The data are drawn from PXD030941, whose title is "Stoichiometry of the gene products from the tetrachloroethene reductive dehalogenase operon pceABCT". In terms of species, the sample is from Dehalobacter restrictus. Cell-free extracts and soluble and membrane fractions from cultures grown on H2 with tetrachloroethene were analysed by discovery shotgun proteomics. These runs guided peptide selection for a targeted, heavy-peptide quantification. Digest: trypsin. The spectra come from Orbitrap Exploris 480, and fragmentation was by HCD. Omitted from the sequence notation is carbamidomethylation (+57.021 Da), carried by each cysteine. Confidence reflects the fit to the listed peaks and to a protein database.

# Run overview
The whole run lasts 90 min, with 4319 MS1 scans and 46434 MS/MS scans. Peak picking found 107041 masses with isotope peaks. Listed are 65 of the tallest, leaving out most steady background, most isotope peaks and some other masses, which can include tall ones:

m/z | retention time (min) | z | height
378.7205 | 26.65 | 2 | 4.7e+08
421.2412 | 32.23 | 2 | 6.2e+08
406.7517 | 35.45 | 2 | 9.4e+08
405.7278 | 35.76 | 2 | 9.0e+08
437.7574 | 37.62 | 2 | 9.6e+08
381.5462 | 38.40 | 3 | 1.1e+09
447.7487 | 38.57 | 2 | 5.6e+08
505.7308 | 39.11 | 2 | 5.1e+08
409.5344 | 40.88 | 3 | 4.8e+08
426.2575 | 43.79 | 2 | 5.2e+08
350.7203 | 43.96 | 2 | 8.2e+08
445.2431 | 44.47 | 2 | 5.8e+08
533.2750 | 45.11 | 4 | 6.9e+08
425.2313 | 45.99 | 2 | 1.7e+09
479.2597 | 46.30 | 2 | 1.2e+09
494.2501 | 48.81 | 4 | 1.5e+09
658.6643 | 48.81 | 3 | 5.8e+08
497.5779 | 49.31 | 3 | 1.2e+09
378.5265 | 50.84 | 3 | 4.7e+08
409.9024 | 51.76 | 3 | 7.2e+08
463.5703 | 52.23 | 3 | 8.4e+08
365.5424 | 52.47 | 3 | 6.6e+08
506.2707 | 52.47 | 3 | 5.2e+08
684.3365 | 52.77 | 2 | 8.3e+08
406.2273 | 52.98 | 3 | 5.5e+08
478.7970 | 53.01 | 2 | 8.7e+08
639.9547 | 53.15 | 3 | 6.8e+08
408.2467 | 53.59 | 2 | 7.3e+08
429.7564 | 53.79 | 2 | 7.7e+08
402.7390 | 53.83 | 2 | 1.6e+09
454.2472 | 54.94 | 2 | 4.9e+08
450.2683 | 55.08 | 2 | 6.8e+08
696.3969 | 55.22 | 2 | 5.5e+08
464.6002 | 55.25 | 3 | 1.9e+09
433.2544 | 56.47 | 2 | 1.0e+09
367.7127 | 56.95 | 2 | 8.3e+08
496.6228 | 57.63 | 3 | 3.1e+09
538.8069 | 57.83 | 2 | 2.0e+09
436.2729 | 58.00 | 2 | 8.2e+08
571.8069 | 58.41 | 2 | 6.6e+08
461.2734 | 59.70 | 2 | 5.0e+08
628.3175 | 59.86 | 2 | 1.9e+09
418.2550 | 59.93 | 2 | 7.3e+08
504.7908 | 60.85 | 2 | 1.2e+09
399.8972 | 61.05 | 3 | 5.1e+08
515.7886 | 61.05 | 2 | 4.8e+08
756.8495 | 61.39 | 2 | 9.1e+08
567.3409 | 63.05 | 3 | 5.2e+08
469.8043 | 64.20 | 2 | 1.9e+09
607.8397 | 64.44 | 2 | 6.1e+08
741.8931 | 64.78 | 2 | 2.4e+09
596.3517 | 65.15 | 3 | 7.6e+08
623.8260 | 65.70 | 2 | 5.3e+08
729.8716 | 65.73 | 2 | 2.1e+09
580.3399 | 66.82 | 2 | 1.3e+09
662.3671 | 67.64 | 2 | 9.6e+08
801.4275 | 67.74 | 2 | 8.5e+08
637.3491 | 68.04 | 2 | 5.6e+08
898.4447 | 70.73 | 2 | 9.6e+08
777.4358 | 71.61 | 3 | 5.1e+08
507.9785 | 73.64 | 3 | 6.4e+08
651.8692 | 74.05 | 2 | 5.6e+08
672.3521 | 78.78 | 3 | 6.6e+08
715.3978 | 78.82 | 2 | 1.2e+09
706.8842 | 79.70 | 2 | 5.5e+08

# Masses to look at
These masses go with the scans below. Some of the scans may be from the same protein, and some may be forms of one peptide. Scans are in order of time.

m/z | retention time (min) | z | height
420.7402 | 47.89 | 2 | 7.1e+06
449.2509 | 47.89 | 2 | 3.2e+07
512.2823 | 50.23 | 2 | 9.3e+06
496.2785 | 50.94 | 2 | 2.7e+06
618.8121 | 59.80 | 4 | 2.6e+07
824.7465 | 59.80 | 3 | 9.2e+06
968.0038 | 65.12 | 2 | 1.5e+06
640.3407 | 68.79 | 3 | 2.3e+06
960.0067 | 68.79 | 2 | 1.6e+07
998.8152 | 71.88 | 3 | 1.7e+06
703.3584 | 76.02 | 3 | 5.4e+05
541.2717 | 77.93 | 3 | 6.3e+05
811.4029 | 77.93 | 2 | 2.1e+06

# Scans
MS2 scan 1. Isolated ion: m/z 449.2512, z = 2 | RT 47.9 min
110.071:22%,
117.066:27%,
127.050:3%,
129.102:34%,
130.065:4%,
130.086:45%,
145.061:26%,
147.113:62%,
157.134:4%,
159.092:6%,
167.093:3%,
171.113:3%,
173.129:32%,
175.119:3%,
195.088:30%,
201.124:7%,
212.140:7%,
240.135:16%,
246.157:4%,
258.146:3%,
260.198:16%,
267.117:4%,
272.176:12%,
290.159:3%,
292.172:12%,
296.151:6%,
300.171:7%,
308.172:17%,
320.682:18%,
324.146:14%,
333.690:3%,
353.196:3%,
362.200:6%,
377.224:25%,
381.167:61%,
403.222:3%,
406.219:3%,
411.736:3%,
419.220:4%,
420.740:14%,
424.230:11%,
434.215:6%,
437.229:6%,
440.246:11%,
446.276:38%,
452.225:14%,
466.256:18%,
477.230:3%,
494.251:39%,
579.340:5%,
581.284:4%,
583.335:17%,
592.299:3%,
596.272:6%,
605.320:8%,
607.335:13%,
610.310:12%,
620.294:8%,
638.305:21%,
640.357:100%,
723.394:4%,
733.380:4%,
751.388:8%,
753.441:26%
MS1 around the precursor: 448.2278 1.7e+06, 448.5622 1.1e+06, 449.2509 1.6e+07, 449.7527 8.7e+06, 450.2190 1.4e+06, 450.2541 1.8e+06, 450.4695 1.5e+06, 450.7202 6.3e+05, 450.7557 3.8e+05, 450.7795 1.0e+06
Top hit: GSLGHWIK, high
From: Nickel-dependent hydrogenase large subunit (GQ588_03000, A0A857DEJ3)
Peak annotations: 640.357 y5; 147.113 y1; 381.167 int GHW; 130.086 y1-NH3; 494.251 int LGHW; 446.276 y3; 129.102 y1-H2O; 173.129 int SL-CO; 195.088 int GH; 117.066 a2; 145.061 b2; 753.441 y6; 377.224 y6^2; 110.071 immonium H; 638.305 b6; 320.682 y5^2; 583.335 y4; 308.172 int LGH; 260.198 y2; 240.135 b3-H2O; 324.146 int HW; 452.225 b5; 420.740 y7^2; 272.176 int WI-CO; 610.310 a6; 292.172 y4^2; 424.230 a5; 440.246 precursor-H2O^2; 620.294 b6-H2O; 751.388 b7; 201.124 int SL; 300.171 int WI; 296.151 int HW-CO; 434.215 b5-H2O; 159.092 immonium W; 437.229 int HWI; 723.394 a7; 733.380 b7-H2O; 127.050 b2-H2O; 167.093 int GH-CO; 411.736 y7-H2O^2; 171.113 int LG; 258.146 b3

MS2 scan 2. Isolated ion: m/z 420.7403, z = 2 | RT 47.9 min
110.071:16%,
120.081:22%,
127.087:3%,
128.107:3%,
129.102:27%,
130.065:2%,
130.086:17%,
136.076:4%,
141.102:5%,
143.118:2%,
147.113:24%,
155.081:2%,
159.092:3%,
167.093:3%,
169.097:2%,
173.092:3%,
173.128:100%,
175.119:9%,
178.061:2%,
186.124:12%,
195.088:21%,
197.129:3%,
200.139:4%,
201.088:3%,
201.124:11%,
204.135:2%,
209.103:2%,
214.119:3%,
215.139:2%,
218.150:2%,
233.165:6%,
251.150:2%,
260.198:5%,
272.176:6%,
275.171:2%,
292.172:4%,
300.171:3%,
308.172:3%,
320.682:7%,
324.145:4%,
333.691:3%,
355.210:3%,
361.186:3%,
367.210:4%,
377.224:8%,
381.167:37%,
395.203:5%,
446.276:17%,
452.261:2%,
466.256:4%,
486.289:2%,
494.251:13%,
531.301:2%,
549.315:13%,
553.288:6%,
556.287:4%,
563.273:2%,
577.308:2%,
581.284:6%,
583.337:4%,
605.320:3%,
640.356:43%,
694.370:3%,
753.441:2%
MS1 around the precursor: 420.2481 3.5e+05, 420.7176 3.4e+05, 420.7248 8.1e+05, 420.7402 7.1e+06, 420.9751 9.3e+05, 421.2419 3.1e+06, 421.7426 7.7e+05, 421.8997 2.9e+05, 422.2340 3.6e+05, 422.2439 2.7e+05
Compared with scan 1, this peptide measures about 57.02 Da lighter. The two peak together, so the shorter may have broken off the longer in the ion source. The peaks in common include that scan's y2, y3, y4, y4^2, y5, y5^2, y6 and y6^2. Moved by the same mass: that scan's b3 to 201.124 (b2 here), b5 to 395.203 (b4 here), b6 to 581.284 (b5 here), b7 to 694.370 (b6 here).
Top hit: SLGHWIK, high
From: Nickel-dependent hydrogenase large subunit (GQ588_03000, A0A857DEJ3)
Peak annotations: 173.128 a2; 640.356 y5; 381.167 int GHW; 129.102 y1-H2O; 147.113 y1; 195.088 int GH; 130.086 y1-NH3; 446.276 y3; 110.071 immonium H; 494.251 int LGHW; 201.124 b2; 377.224 y6^2; 320.682 y5^2; 581.284 b5; 272.176 int WI-CO; 553.288 a5; 395.203 b4; 260.198 y2; 292.172 y4^2; 324.145 int HW; 367.210 a4; 583.337 y4; 308.172 int LGH; 159.092 immonium W; 167.093 int GH-CO; 300.171 int WI; 694.370 b6; 753.441 y6; 563.273 b5-H2O

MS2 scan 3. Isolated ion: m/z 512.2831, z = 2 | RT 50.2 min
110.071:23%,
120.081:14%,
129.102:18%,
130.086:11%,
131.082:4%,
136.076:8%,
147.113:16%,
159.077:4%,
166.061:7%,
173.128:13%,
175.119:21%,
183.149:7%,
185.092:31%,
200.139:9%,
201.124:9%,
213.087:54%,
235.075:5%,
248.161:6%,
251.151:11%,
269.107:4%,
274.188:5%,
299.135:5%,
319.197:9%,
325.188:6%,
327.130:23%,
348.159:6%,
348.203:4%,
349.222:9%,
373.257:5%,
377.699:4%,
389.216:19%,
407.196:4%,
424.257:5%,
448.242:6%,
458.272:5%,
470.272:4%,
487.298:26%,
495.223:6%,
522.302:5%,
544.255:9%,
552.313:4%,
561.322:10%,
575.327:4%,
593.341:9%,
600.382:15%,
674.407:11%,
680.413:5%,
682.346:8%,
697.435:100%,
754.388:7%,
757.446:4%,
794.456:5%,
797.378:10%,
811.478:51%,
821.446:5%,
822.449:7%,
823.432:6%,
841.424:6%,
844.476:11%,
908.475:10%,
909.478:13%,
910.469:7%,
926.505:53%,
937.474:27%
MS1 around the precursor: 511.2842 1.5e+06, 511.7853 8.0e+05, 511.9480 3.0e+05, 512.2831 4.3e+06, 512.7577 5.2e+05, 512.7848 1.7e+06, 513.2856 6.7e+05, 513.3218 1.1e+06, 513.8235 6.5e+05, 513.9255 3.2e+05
Top hit: PDNPINVVR, high
From: Nickel-dependent hydrogenase large subunit (GQ588_03000, A0A857DEJ3)
Peak annotations: 697.435 y6; 213.087 b2; 926.505 y8; 811.478 y7; 185.092 a2; 487.298 y4; 327.130 b3; 175.119 y1; 600.382 y5; 909.478 y8-NH3; 349.222 y6^2; 325.188 int NPI; 274.188 y2; 299.135 a3; 794.456 y7-NH3; 424.257 int PINV; 373.257 y3; 680.413 y6-NH3; 470.272 y4-NH3

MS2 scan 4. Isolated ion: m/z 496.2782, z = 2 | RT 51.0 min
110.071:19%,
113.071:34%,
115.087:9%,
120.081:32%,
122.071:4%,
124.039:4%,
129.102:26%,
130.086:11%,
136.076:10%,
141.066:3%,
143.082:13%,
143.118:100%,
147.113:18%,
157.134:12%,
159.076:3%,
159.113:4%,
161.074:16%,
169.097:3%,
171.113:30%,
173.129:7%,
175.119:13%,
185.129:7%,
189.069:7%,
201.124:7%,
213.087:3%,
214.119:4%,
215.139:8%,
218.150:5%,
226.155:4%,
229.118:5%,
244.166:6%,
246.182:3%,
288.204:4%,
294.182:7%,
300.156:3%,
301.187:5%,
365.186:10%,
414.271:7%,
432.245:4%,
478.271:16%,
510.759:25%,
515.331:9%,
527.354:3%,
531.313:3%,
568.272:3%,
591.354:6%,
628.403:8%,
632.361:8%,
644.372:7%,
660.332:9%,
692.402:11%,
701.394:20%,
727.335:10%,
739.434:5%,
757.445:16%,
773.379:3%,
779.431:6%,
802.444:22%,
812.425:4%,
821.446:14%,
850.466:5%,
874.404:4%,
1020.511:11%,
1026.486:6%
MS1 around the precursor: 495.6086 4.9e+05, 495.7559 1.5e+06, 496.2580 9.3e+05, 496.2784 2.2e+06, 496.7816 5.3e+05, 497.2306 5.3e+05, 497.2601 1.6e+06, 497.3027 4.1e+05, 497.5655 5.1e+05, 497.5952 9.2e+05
Top hit: AVETILM(ox)AK, high
From: Nickel-dependent hydrogenase large subunit (GQ588_03000, A0A857DEJ3)
Peak annotations: 143.118 a2; 171.113 b2; 129.102 y1-H2O; 147.113 y1; 478.271 y4; 757.445 y7-CH4SO; 821.446 y7; 692.402 y6; 130.086 y1-NH3; 365.186 y3; 628.403 y6-CH4SO; 201.124 y2-NH3; 414.271 y4-CH4SO; 591.354 y5; 218.150 y2; 301.187 y3-CH4SO; 300.156 b3; 527.354 y5-CH4SO
Likely co-fragmented peptide: GMTGENLLR [z=2] - 175.119 y1; 189.069 b2; 288.204 y2; 515.331 y4; 644.372 y5; 701.394 y6; 802.444 y7

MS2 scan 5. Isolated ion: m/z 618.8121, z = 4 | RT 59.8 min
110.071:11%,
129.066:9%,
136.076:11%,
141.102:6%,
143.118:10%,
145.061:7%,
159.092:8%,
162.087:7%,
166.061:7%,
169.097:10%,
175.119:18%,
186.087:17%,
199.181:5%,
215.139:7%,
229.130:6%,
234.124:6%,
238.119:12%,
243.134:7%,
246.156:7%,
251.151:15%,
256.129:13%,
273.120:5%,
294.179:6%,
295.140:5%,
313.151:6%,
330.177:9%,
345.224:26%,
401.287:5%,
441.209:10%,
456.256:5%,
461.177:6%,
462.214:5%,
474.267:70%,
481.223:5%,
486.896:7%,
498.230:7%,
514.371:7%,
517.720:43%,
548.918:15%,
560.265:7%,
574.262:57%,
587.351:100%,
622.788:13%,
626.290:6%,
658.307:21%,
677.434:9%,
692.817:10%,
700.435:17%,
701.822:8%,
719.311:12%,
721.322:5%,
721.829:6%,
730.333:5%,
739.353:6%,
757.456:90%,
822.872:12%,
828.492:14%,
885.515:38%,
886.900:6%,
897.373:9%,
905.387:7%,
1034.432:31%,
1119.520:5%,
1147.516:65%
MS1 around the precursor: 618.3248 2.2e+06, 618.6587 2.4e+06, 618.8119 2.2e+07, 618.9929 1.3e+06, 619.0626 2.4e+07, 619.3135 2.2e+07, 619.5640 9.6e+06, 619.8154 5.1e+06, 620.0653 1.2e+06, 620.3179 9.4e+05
Top hit: IHDTDHWEIPASGQGAGLIEVAR, high
From: Nickel-dependent hydrogenase large subunit (GQ588_03000, A0A857DEJ3)
Peak annotations: 587.351 y5; 757.456 y7; 474.267 y4; 1147.516 b9; 574.262 b9^2; 517.720 b8^2; 885.515 y9; 1034.432 b8; 345.224 y3; 658.307 b11^2; 175.119 y1; 700.435 y6; 186.087 int GQ; 251.151 b2; 548.918 b15^3; 828.492 y8; 622.788 b10^2; 256.129 int PAS; 719.311 b6; 238.119 int PAS-H2O; 822.872 b15^2; 110.071 immonium H; 169.097 int PA; 692.817 b12-H2O^2; 441.209 int PASGQ; 129.066 int GA; 159.092 immonium W; 701.822 b12^2; 905.387 b7; 215.139 int EI-CO; 246.156 y2; 243.134 int EI; 498.230 int PASGQG; 145.061 int SG; 229.130 y2-NH3; 141.102 int PA-CO; 886.900 b17^2; 313.151 int PASG; 294.179 y5^2; 721.829 b13-H2O^2 iso1; 1119.520 a9; 721.322 b13-H2O^2; 273.120 int SGQ; 730.333 b13^2; 456.256 y4-H2O

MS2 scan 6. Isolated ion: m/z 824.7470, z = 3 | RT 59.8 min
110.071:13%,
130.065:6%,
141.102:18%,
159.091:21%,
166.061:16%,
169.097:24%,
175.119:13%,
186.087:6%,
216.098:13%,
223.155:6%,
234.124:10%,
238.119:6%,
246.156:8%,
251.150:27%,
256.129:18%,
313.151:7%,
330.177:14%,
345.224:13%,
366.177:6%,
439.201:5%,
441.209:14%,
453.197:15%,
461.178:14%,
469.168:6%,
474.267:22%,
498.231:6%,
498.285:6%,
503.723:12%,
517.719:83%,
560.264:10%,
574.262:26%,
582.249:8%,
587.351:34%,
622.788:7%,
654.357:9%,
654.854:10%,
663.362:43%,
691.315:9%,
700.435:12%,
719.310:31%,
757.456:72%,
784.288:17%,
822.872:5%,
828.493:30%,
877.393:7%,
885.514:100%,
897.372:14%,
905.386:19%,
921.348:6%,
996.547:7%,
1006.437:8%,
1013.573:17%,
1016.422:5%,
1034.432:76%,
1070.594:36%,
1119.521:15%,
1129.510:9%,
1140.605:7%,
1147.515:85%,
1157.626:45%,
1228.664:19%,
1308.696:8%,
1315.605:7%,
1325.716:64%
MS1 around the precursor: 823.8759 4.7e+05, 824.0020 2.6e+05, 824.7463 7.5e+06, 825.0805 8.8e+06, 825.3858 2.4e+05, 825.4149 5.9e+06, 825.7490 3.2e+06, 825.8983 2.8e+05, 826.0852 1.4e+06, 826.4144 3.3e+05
The same neutral mass as scan 5, in a different charge state and at about the same time. Shared peaks include scan 5's y2, y3, y4, y5, y6, y7, y8 and y9.
Top hit: IHDTDHWEIPASGQGAGLIEVAR, high
From: Nickel-dependent hydrogenase large subunit (GQ588_03000, A0A857DEJ3)
Peak annotations: 885.514 y9; 1147.515 b9; 517.719 b8^2; 1034.432 b8; 757.456 y7; 1325.716 y14; 1157.626 y12; 663.362 y14^2; 1070.594 y11; 587.351 y5; 719.310 b6; 828.493 y8; 251.150 b2; 574.262 b9^2; 169.097 int PA; 474.267 y4; 159.091 immonium W; 905.386 b7; 1228.664 y13; 141.102 int PA-CO; 256.129 int PAS; 1013.573 y10; 453.197 b7^2; 1119.521 a9; 441.209 int PASGQ; 175.119 y1; 345.224 y3; 216.098 int ASG; 110.071 immonium H; 700.435 y6; 654.854 y14-NH3^2; 654.357 y14-H2O^2; 691.315 a6; 1129.510 b9-H2O; 1308.696 y14-NH3; 582.249 b5; 246.156 y2; 1006.437 a8; 996.547 y10-NH3; 1140.605 y12-NH3; 622.788 b10^2; 877.393 a7; 1315.605 b11; 313.151 int PASG; 469.168 int HDTD; 186.087 int GQ; 498.285 y10-H2O^2; 366.177 b3; 238.119 int PAS-H2O; 223.155 a2; 498.231 int PASGQG; 1016.422 b8-H2O; 822.872 b15^2

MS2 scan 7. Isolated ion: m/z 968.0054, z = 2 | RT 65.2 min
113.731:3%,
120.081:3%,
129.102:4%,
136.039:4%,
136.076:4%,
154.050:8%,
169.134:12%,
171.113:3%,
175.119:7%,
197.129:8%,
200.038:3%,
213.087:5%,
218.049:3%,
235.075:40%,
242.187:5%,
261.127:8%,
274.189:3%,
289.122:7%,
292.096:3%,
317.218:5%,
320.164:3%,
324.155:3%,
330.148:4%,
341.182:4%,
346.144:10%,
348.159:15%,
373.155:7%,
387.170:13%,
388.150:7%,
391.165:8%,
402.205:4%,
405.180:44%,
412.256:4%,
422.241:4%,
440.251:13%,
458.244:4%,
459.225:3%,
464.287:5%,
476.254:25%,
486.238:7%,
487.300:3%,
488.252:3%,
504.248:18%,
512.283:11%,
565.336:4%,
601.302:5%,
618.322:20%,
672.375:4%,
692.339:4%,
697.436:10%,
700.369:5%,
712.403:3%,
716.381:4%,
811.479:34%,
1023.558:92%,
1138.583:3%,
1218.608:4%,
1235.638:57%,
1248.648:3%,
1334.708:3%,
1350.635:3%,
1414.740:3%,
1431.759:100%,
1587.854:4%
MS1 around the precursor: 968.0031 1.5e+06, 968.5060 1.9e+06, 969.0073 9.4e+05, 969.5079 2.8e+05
Compared with scan 3, the neutral mass is about 911.44 Da heavier. Recurring here: that scan's y1, y2, y4, y6 and y7.
Top hit: SM(ox)IGVPVPDPDNPINVVR, high
From: Nickel-dependent hydrogenase large subunit (GQ588_03000, A0A857DEJ3)
Peak annotations: 1431.759 y13; 1023.558 y9; 1235.638 y11; 405.180 b4; 235.075 b2; 811.479 y7; 476.254 a5; 618.322 y11^2; 504.248 b5; 348.159 b3; 387.170 b4-H2O; 440.251 b5-CH4SO; 169.134 int VP-CO; 512.283 y9^2; 697.436 y6; 197.129 int VP; 261.127 int M(ox)I; 486.238 b5-H2O; 175.119 y1; 700.369 b7; 213.087 int PD; 601.302 b6; 1587.854 y15; 716.381 y13^2; 341.182 b4-CH4SO; 672.375 a7; 1218.608 y11-NH3; 330.148 b3-H2O; 1414.740 y13-NH3; 1334.708 y12; 1138.583 y10; 171.113 int IG; 487.300 y4; 320.164 a3; 274.189 y2

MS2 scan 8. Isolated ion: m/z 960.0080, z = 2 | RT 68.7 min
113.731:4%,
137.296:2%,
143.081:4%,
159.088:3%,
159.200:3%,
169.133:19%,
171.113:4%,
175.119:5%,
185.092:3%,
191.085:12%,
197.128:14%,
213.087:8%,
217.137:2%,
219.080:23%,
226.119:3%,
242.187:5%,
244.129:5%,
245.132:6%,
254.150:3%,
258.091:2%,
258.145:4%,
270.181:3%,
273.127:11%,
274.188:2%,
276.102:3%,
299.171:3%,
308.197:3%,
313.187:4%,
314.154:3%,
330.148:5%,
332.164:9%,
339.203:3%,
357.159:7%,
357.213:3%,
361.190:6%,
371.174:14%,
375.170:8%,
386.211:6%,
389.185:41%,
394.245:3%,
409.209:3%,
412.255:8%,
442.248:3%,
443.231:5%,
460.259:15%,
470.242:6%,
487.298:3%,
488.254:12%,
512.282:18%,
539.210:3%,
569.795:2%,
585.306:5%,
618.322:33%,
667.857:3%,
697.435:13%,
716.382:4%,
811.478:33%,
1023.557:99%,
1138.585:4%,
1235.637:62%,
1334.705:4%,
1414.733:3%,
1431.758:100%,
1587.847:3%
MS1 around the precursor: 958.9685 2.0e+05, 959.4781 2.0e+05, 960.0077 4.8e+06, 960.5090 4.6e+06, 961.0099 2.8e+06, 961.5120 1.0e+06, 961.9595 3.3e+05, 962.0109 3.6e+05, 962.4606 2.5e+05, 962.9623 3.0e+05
Compared with scan 7, the neutral mass is about 15.99 Da lighter. Shared peaks include that scan's y9^2, y10, y11, y11^2, y12, y13, y13^2 and y15. Moved by the same mass: scan 7's b2 to 219.080, b3 to 332.164, b4 to 389.185, b5 to 488.254, b6 to 585.306.
Top hit: SMIGVPVPDPDNPINVVR, high
From: Nickel-dependent hydrogenase large subunit (GQ588_03000, A0A857DEJ3)
Peak annotations: 1431.758 y13; 1023.557 y9; 1235.637 y11; 389.185 b4; 618.322 y11^2; 811.478 y7; 219.080 b2; 169.133 int VP-CO; 512.282 y9^2; 460.259 a5; 371.174 b4-H2O; 197.128 int VP; 697.435 y6; 191.085 a2; 488.254 b5; 332.164 b3; 213.087 int PD; 470.242 b5-H2O; 245.132 int MI; 361.190 a4; 175.119 y1; 585.306 b6; 313.187 int NVV; 716.382 y13^2; 1138.585 y10; 171.113 int IG; 1334.705 y12; 314.154 b3-H2O; 270.181 int IGV; 409.209 int PVPD; 1587.847 y15; 1414.733 y13-NH3; 487.298 y4; 185.092 int PD-CO; 667.857 y12^2; 254.150 int GVP; 539.210 int PDPDN; 274.188 y2; 217.137 int MI-CO; 569.795 y10^2

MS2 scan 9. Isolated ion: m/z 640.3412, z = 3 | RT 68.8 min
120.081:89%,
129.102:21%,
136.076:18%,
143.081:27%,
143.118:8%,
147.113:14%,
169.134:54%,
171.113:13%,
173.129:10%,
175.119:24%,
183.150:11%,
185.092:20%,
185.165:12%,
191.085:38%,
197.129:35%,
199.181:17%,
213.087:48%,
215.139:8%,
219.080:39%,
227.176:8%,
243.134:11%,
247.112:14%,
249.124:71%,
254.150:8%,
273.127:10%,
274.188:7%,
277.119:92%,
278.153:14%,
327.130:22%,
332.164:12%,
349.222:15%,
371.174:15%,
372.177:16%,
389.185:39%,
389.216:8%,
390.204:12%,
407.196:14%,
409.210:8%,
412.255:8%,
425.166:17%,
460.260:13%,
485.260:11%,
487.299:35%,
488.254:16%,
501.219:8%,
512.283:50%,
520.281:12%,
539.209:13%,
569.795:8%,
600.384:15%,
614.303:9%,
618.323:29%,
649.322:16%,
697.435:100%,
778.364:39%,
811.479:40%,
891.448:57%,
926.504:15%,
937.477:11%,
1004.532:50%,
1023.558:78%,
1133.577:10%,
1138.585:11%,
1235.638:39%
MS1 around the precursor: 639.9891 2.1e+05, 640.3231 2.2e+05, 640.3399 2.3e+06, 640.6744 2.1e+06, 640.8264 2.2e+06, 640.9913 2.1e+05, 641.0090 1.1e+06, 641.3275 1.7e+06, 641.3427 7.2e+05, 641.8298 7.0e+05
Same neutral mass as scan 8, at another charge and at about the same time. Recurring here: that scan's y6, y7, y9, y9^2, y10, y10^2, y11 and y11^2.
Top hit: SMIGVPVPDPDNPINVVR, high
From: Nickel-dependent hydrogenase large subunit (GQ588_03000, A0A857DEJ3)
Peak annotations: 697.435 y6; 1023.558 y9; 512.283 y9^2; 811.479 y7; 389.185 b4; 1235.638 y11; 219.080 b2; 191.085 a2; 487.299 y4; 618.323 y11^2; 175.119 y1; 327.130 int PDN; 425.166 int PDPD; 488.254 b5; 926.504 y8; 349.222 y6^2; 600.384 y5; 371.174 b4-H2O; 460.260 a5; 539.209 int PDPDN; 332.164 b3; 1138.585 y10; 409.210 int PVPD; 569.795 y10^2; 254.150 int GVP; 274.188 y2

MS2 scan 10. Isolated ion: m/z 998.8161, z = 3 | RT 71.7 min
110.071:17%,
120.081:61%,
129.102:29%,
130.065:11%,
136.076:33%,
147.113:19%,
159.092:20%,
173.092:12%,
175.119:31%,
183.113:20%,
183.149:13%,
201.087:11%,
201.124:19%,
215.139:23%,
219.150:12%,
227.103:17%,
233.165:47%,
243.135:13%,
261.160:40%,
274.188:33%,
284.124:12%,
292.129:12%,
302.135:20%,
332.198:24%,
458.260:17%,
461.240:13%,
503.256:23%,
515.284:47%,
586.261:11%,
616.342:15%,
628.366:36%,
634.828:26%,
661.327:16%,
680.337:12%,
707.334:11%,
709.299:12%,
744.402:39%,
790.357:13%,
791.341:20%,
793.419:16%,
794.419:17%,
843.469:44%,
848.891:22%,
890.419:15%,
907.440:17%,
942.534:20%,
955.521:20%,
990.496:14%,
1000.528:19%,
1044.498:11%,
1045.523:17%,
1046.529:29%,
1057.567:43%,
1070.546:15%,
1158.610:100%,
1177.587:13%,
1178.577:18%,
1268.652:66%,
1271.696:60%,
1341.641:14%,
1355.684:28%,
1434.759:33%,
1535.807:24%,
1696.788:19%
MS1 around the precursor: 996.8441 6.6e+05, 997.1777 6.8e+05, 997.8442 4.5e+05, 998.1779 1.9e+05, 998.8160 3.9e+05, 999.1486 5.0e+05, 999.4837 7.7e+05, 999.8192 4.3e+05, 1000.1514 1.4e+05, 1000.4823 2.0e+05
Top hit: TANYQMVVPSTWNFSPTDGNGVLGPVDK, fairly high
From: Nickel-dependent hydrogenase large subunit (GQ588_03000, A0A857DEJ3)
Peak annotations: 1268.652 y13; 120.081 immonium F; 515.284 y5; 628.366 y6; 136.076 immonium Y; 129.102 y1-H2O; 1355.684 y14; 634.828 y13^2; 159.092 immonium W; 791.341 b7-NH3; 955.521 y10; 147.113 y1; 458.260 y4; 907.440 b8; 1070.546 y11; 790.357 b7-H2O; 709.299 b6; 173.092 b2; 586.261 int PSTWN; 1044.498 y20^2

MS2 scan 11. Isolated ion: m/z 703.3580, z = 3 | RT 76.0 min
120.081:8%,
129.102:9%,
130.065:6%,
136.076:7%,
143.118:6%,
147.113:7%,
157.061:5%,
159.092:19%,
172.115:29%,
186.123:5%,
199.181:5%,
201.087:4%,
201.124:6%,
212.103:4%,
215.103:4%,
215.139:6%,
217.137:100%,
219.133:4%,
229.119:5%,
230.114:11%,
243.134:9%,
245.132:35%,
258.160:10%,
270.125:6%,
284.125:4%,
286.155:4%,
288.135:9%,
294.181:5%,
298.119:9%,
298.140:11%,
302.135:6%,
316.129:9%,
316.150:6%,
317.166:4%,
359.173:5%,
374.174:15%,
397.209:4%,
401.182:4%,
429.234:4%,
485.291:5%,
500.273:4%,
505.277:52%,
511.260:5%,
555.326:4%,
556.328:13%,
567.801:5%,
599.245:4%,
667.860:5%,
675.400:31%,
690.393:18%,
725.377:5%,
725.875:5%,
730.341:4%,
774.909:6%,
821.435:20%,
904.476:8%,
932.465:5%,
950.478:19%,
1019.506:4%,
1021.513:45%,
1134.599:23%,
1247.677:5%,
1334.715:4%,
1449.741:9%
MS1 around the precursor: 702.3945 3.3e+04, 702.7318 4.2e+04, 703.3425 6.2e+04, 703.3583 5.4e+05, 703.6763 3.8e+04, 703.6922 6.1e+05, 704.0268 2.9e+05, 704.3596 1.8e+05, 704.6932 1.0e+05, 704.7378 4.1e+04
Top hit: MLEWVDSLIAEMGKPNFK, high
From: Nickel-dependent hydrogenase large subunit (GQ588_03000, A0A857DEJ3)
Peak annotations: 217.137 a2; 505.277 y4; 1021.513 y9; 245.132 b2; 1134.599 y10; 821.435 y7; 950.478 y8; 159.092 immonium W; 690.393 y6; 374.174 b3; 298.140 int DSL-H2O; 258.160 int WV-CO; 129.102 y1-H2O; 1449.741 y13; 316.129 int EW; 298.119 int EW-H2O; 243.134 int LE; 288.135 int EW-CO; 120.081 immonium F; 147.113 y1; 774.909 y14^2; 215.139 int LE-CO; 302.135 int VDS; 201.124 int SL; 316.150 int DSL; 667.860 y12^2; 932.465 y16^2; 186.123 int GK; 1247.677 y11; 294.181 y2; 725.875 y13^2 iso1; 567.801 y10^2; 359.173 int PNF; 725.377 y13^2; 511.260 y9^2; 317.166 int MGK; 1334.715 y12; 429.234 int DSLI; 401.182 int WVD; 212.103 int PN; 201.087 int AE; 286.155 int WV; 284.125 int VDS-H2O; 215.103 int VD

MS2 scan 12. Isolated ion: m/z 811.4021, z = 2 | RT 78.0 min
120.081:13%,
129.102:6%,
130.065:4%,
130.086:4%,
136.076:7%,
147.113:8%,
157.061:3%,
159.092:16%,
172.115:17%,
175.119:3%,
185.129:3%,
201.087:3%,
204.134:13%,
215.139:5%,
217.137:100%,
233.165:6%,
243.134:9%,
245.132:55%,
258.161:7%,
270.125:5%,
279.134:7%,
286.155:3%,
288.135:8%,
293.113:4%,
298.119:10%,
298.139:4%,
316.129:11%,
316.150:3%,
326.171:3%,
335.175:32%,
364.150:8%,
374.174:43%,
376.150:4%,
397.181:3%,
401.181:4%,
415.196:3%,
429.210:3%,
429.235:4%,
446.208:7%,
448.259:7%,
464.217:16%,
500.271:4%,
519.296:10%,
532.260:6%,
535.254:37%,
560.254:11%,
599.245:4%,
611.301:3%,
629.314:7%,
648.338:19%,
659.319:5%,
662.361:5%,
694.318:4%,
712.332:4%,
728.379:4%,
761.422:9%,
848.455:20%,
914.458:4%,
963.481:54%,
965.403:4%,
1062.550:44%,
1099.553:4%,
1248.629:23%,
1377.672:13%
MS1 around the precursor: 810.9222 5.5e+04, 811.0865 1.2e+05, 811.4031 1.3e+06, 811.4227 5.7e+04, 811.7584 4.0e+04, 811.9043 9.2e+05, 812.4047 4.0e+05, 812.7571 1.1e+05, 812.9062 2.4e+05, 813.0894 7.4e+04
Relative to scan 11, the neutral mass is about 486.26 Da lighter. The peaks in common include scan 11's b2, b3 and y1. Shifted by that mass: scan 11's y6 to 204.134 (y2 here), y7 to 335.175 (y3 here), y8 to 464.217 (y4 here), y9 to 535.254 (y5 here), y10 to 648.338 (y6 here).
Top hit: MLEWVDSLIAEMGK, high
From: Nickel-dependent hydrogenase large subunit (GQ588_03000, A0A857DEJ3)
Peak annotations: 217.137 a2; 245.132 b2; 963.481 y9; 1062.550 y10; 374.174 b3; 535.254 y5; 335.175 y3; 1248.629 y11; 848.455 y8; 648.338 y6; 159.092 immonium W; 464.217 y4; 204.134 y2; 1377.672 y12; 316.129 int EW; 560.254 b4; 298.119 int EW-H2O; 243.134 int LE; 761.422 y7; 147.113 y1; 288.135 int EW-CO; 258.161 int WV-CO; 446.208 y4-H2O; 129.102 y1-H2O; 532.260 a4; 659.319 b5; 215.139 int LE-CO; 429.235 int DSLI; 298.139 int DSL-H2O; 401.181 int WVD; 130.086 y1-NH3; 316.150 int DSL; 286.155 int WV; 185.129 int IA; 429.210 int LEW; 415.196 int EWV; 201.087 int AE

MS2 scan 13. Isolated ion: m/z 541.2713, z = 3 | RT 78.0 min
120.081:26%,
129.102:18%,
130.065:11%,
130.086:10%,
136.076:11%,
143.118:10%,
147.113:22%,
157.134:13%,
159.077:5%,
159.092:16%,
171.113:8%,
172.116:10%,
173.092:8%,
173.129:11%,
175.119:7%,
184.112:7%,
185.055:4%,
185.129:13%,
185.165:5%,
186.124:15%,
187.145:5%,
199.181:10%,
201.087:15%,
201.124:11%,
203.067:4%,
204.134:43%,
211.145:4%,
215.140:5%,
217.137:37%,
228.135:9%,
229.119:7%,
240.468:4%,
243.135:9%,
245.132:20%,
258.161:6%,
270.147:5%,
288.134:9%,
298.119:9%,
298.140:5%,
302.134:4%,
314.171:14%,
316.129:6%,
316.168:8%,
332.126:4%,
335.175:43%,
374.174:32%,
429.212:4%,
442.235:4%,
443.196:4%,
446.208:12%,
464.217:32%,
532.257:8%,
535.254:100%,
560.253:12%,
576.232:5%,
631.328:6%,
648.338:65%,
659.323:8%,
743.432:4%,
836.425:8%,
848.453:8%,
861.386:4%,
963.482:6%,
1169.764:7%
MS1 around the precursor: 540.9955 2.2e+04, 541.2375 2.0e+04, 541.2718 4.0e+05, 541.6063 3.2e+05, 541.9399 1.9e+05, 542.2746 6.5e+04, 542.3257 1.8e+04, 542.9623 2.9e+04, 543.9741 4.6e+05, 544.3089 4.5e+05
The same neutral mass as scan 12, in a different charge state and at about the same time. The peaks in common include that scan's y1, y2, y3, y4, y5, y6, y8 and y9.
Top hit: MLEWVDSLIAEMGK, high
From: Nickel-dependent hydrogenase large subunit (GQ588_03000, A0A857DEJ3)
Peak annotations: 535.254 y5; 648.338 y6; 335.175 y3; 204.134 y2; 217.137 a2; 464.217 y4; 374.174 b3; 147.113 y1; 245.132 b2; 129.102 y1-H2O; 159.092 immonium W; 186.124 y2-H2O; 201.087 int AE; 314.171 int IAE; 185.129 int IA; 157.134 int IA-CO; 446.208 y4-H2O; 560.253 b4; 173.129 int SL-CO; 201.124 int SL; 130.086 y1-NH3; 298.119 int EW-H2O; 243.135 int LE; 288.134 int EW-CO; 532.257 a4; 659.323 b5; 848.453 y8; 173.092 int AE-CO; 631.328 a5; 316.129 int EW; 963.482 y9; 215.140 int LE-CO; 203.067 int DS; 302.134 int VDS; 861.386 b7; 332.126 int AEM; 185.055 int DS-H2O; 429.212 int LEW

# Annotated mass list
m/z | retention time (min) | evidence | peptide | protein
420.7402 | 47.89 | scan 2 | SLGHWIK | Nickel-dependent hydrogenase large subunit (A0A857DEJ3)
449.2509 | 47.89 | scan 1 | GSLGHWIK | Nickel-dependent hydrogenase large subunit (A0A857DEJ3)
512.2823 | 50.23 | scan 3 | PDNPINVVR | Nickel-dependent hydrogenase large subunit (A0A857DEJ3)
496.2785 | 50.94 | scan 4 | AVETILM(ox)AK | Nickel-dependent hydrogenase large subunit (A0A857DEJ3)
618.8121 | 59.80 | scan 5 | IHDTDHWEIPASGQGAGLIEVAR | Nickel-dependent hydrogenase large subunit (A0A857DEJ3)
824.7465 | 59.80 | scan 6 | IHDTDHWEIPASGQGAGLIEVAR | Nickel-dependent hydrogenase large subunit (A0A857DEJ3)
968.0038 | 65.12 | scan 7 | SM(ox)IGVPVPDPDNPINVVR | Nickel-dependent hydrogenase large subunit (A0A857DEJ3)
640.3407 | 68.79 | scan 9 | SMIGVPVPDPDNPINVVR | Nickel-dependent hydrogenase large subunit (A0A857DEJ3)
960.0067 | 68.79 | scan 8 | SMIGVPVPDPDNPINVVR | Nickel-dependent hydrogenase large subunit (A0A857DEJ3)
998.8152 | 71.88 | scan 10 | TANYQMVVPSTWNFSPTDGNGVLGPVDK | Nickel-dependent hydrogenase large subunit (A0A857DEJ3)
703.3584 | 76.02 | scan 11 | MLEWVDSLIAEMGKPNFK | Nickel-dependent hydrogenase large subunit (A0A857DEJ3)
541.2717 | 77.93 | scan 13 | MLEWVDSLIAEMGK | Nickel-dependent hydrogenase large subunit (A0A857DEJ3)
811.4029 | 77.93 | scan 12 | MLEWVDSLIAEMGK | Nickel-dependent hydrogenase large subunit (A0A857DEJ3)

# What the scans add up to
- Scans 1, 2, 3, 4, 5, 6, 7, 8, 9, 10, 11, 12 and 13: 9 peptides of Nickel-dependent hydrogenase large subunit (GQ588_03000, A0A857DEJ3). These scans cover residues 382-390, 392-440 and 446-491 of its 521 residues.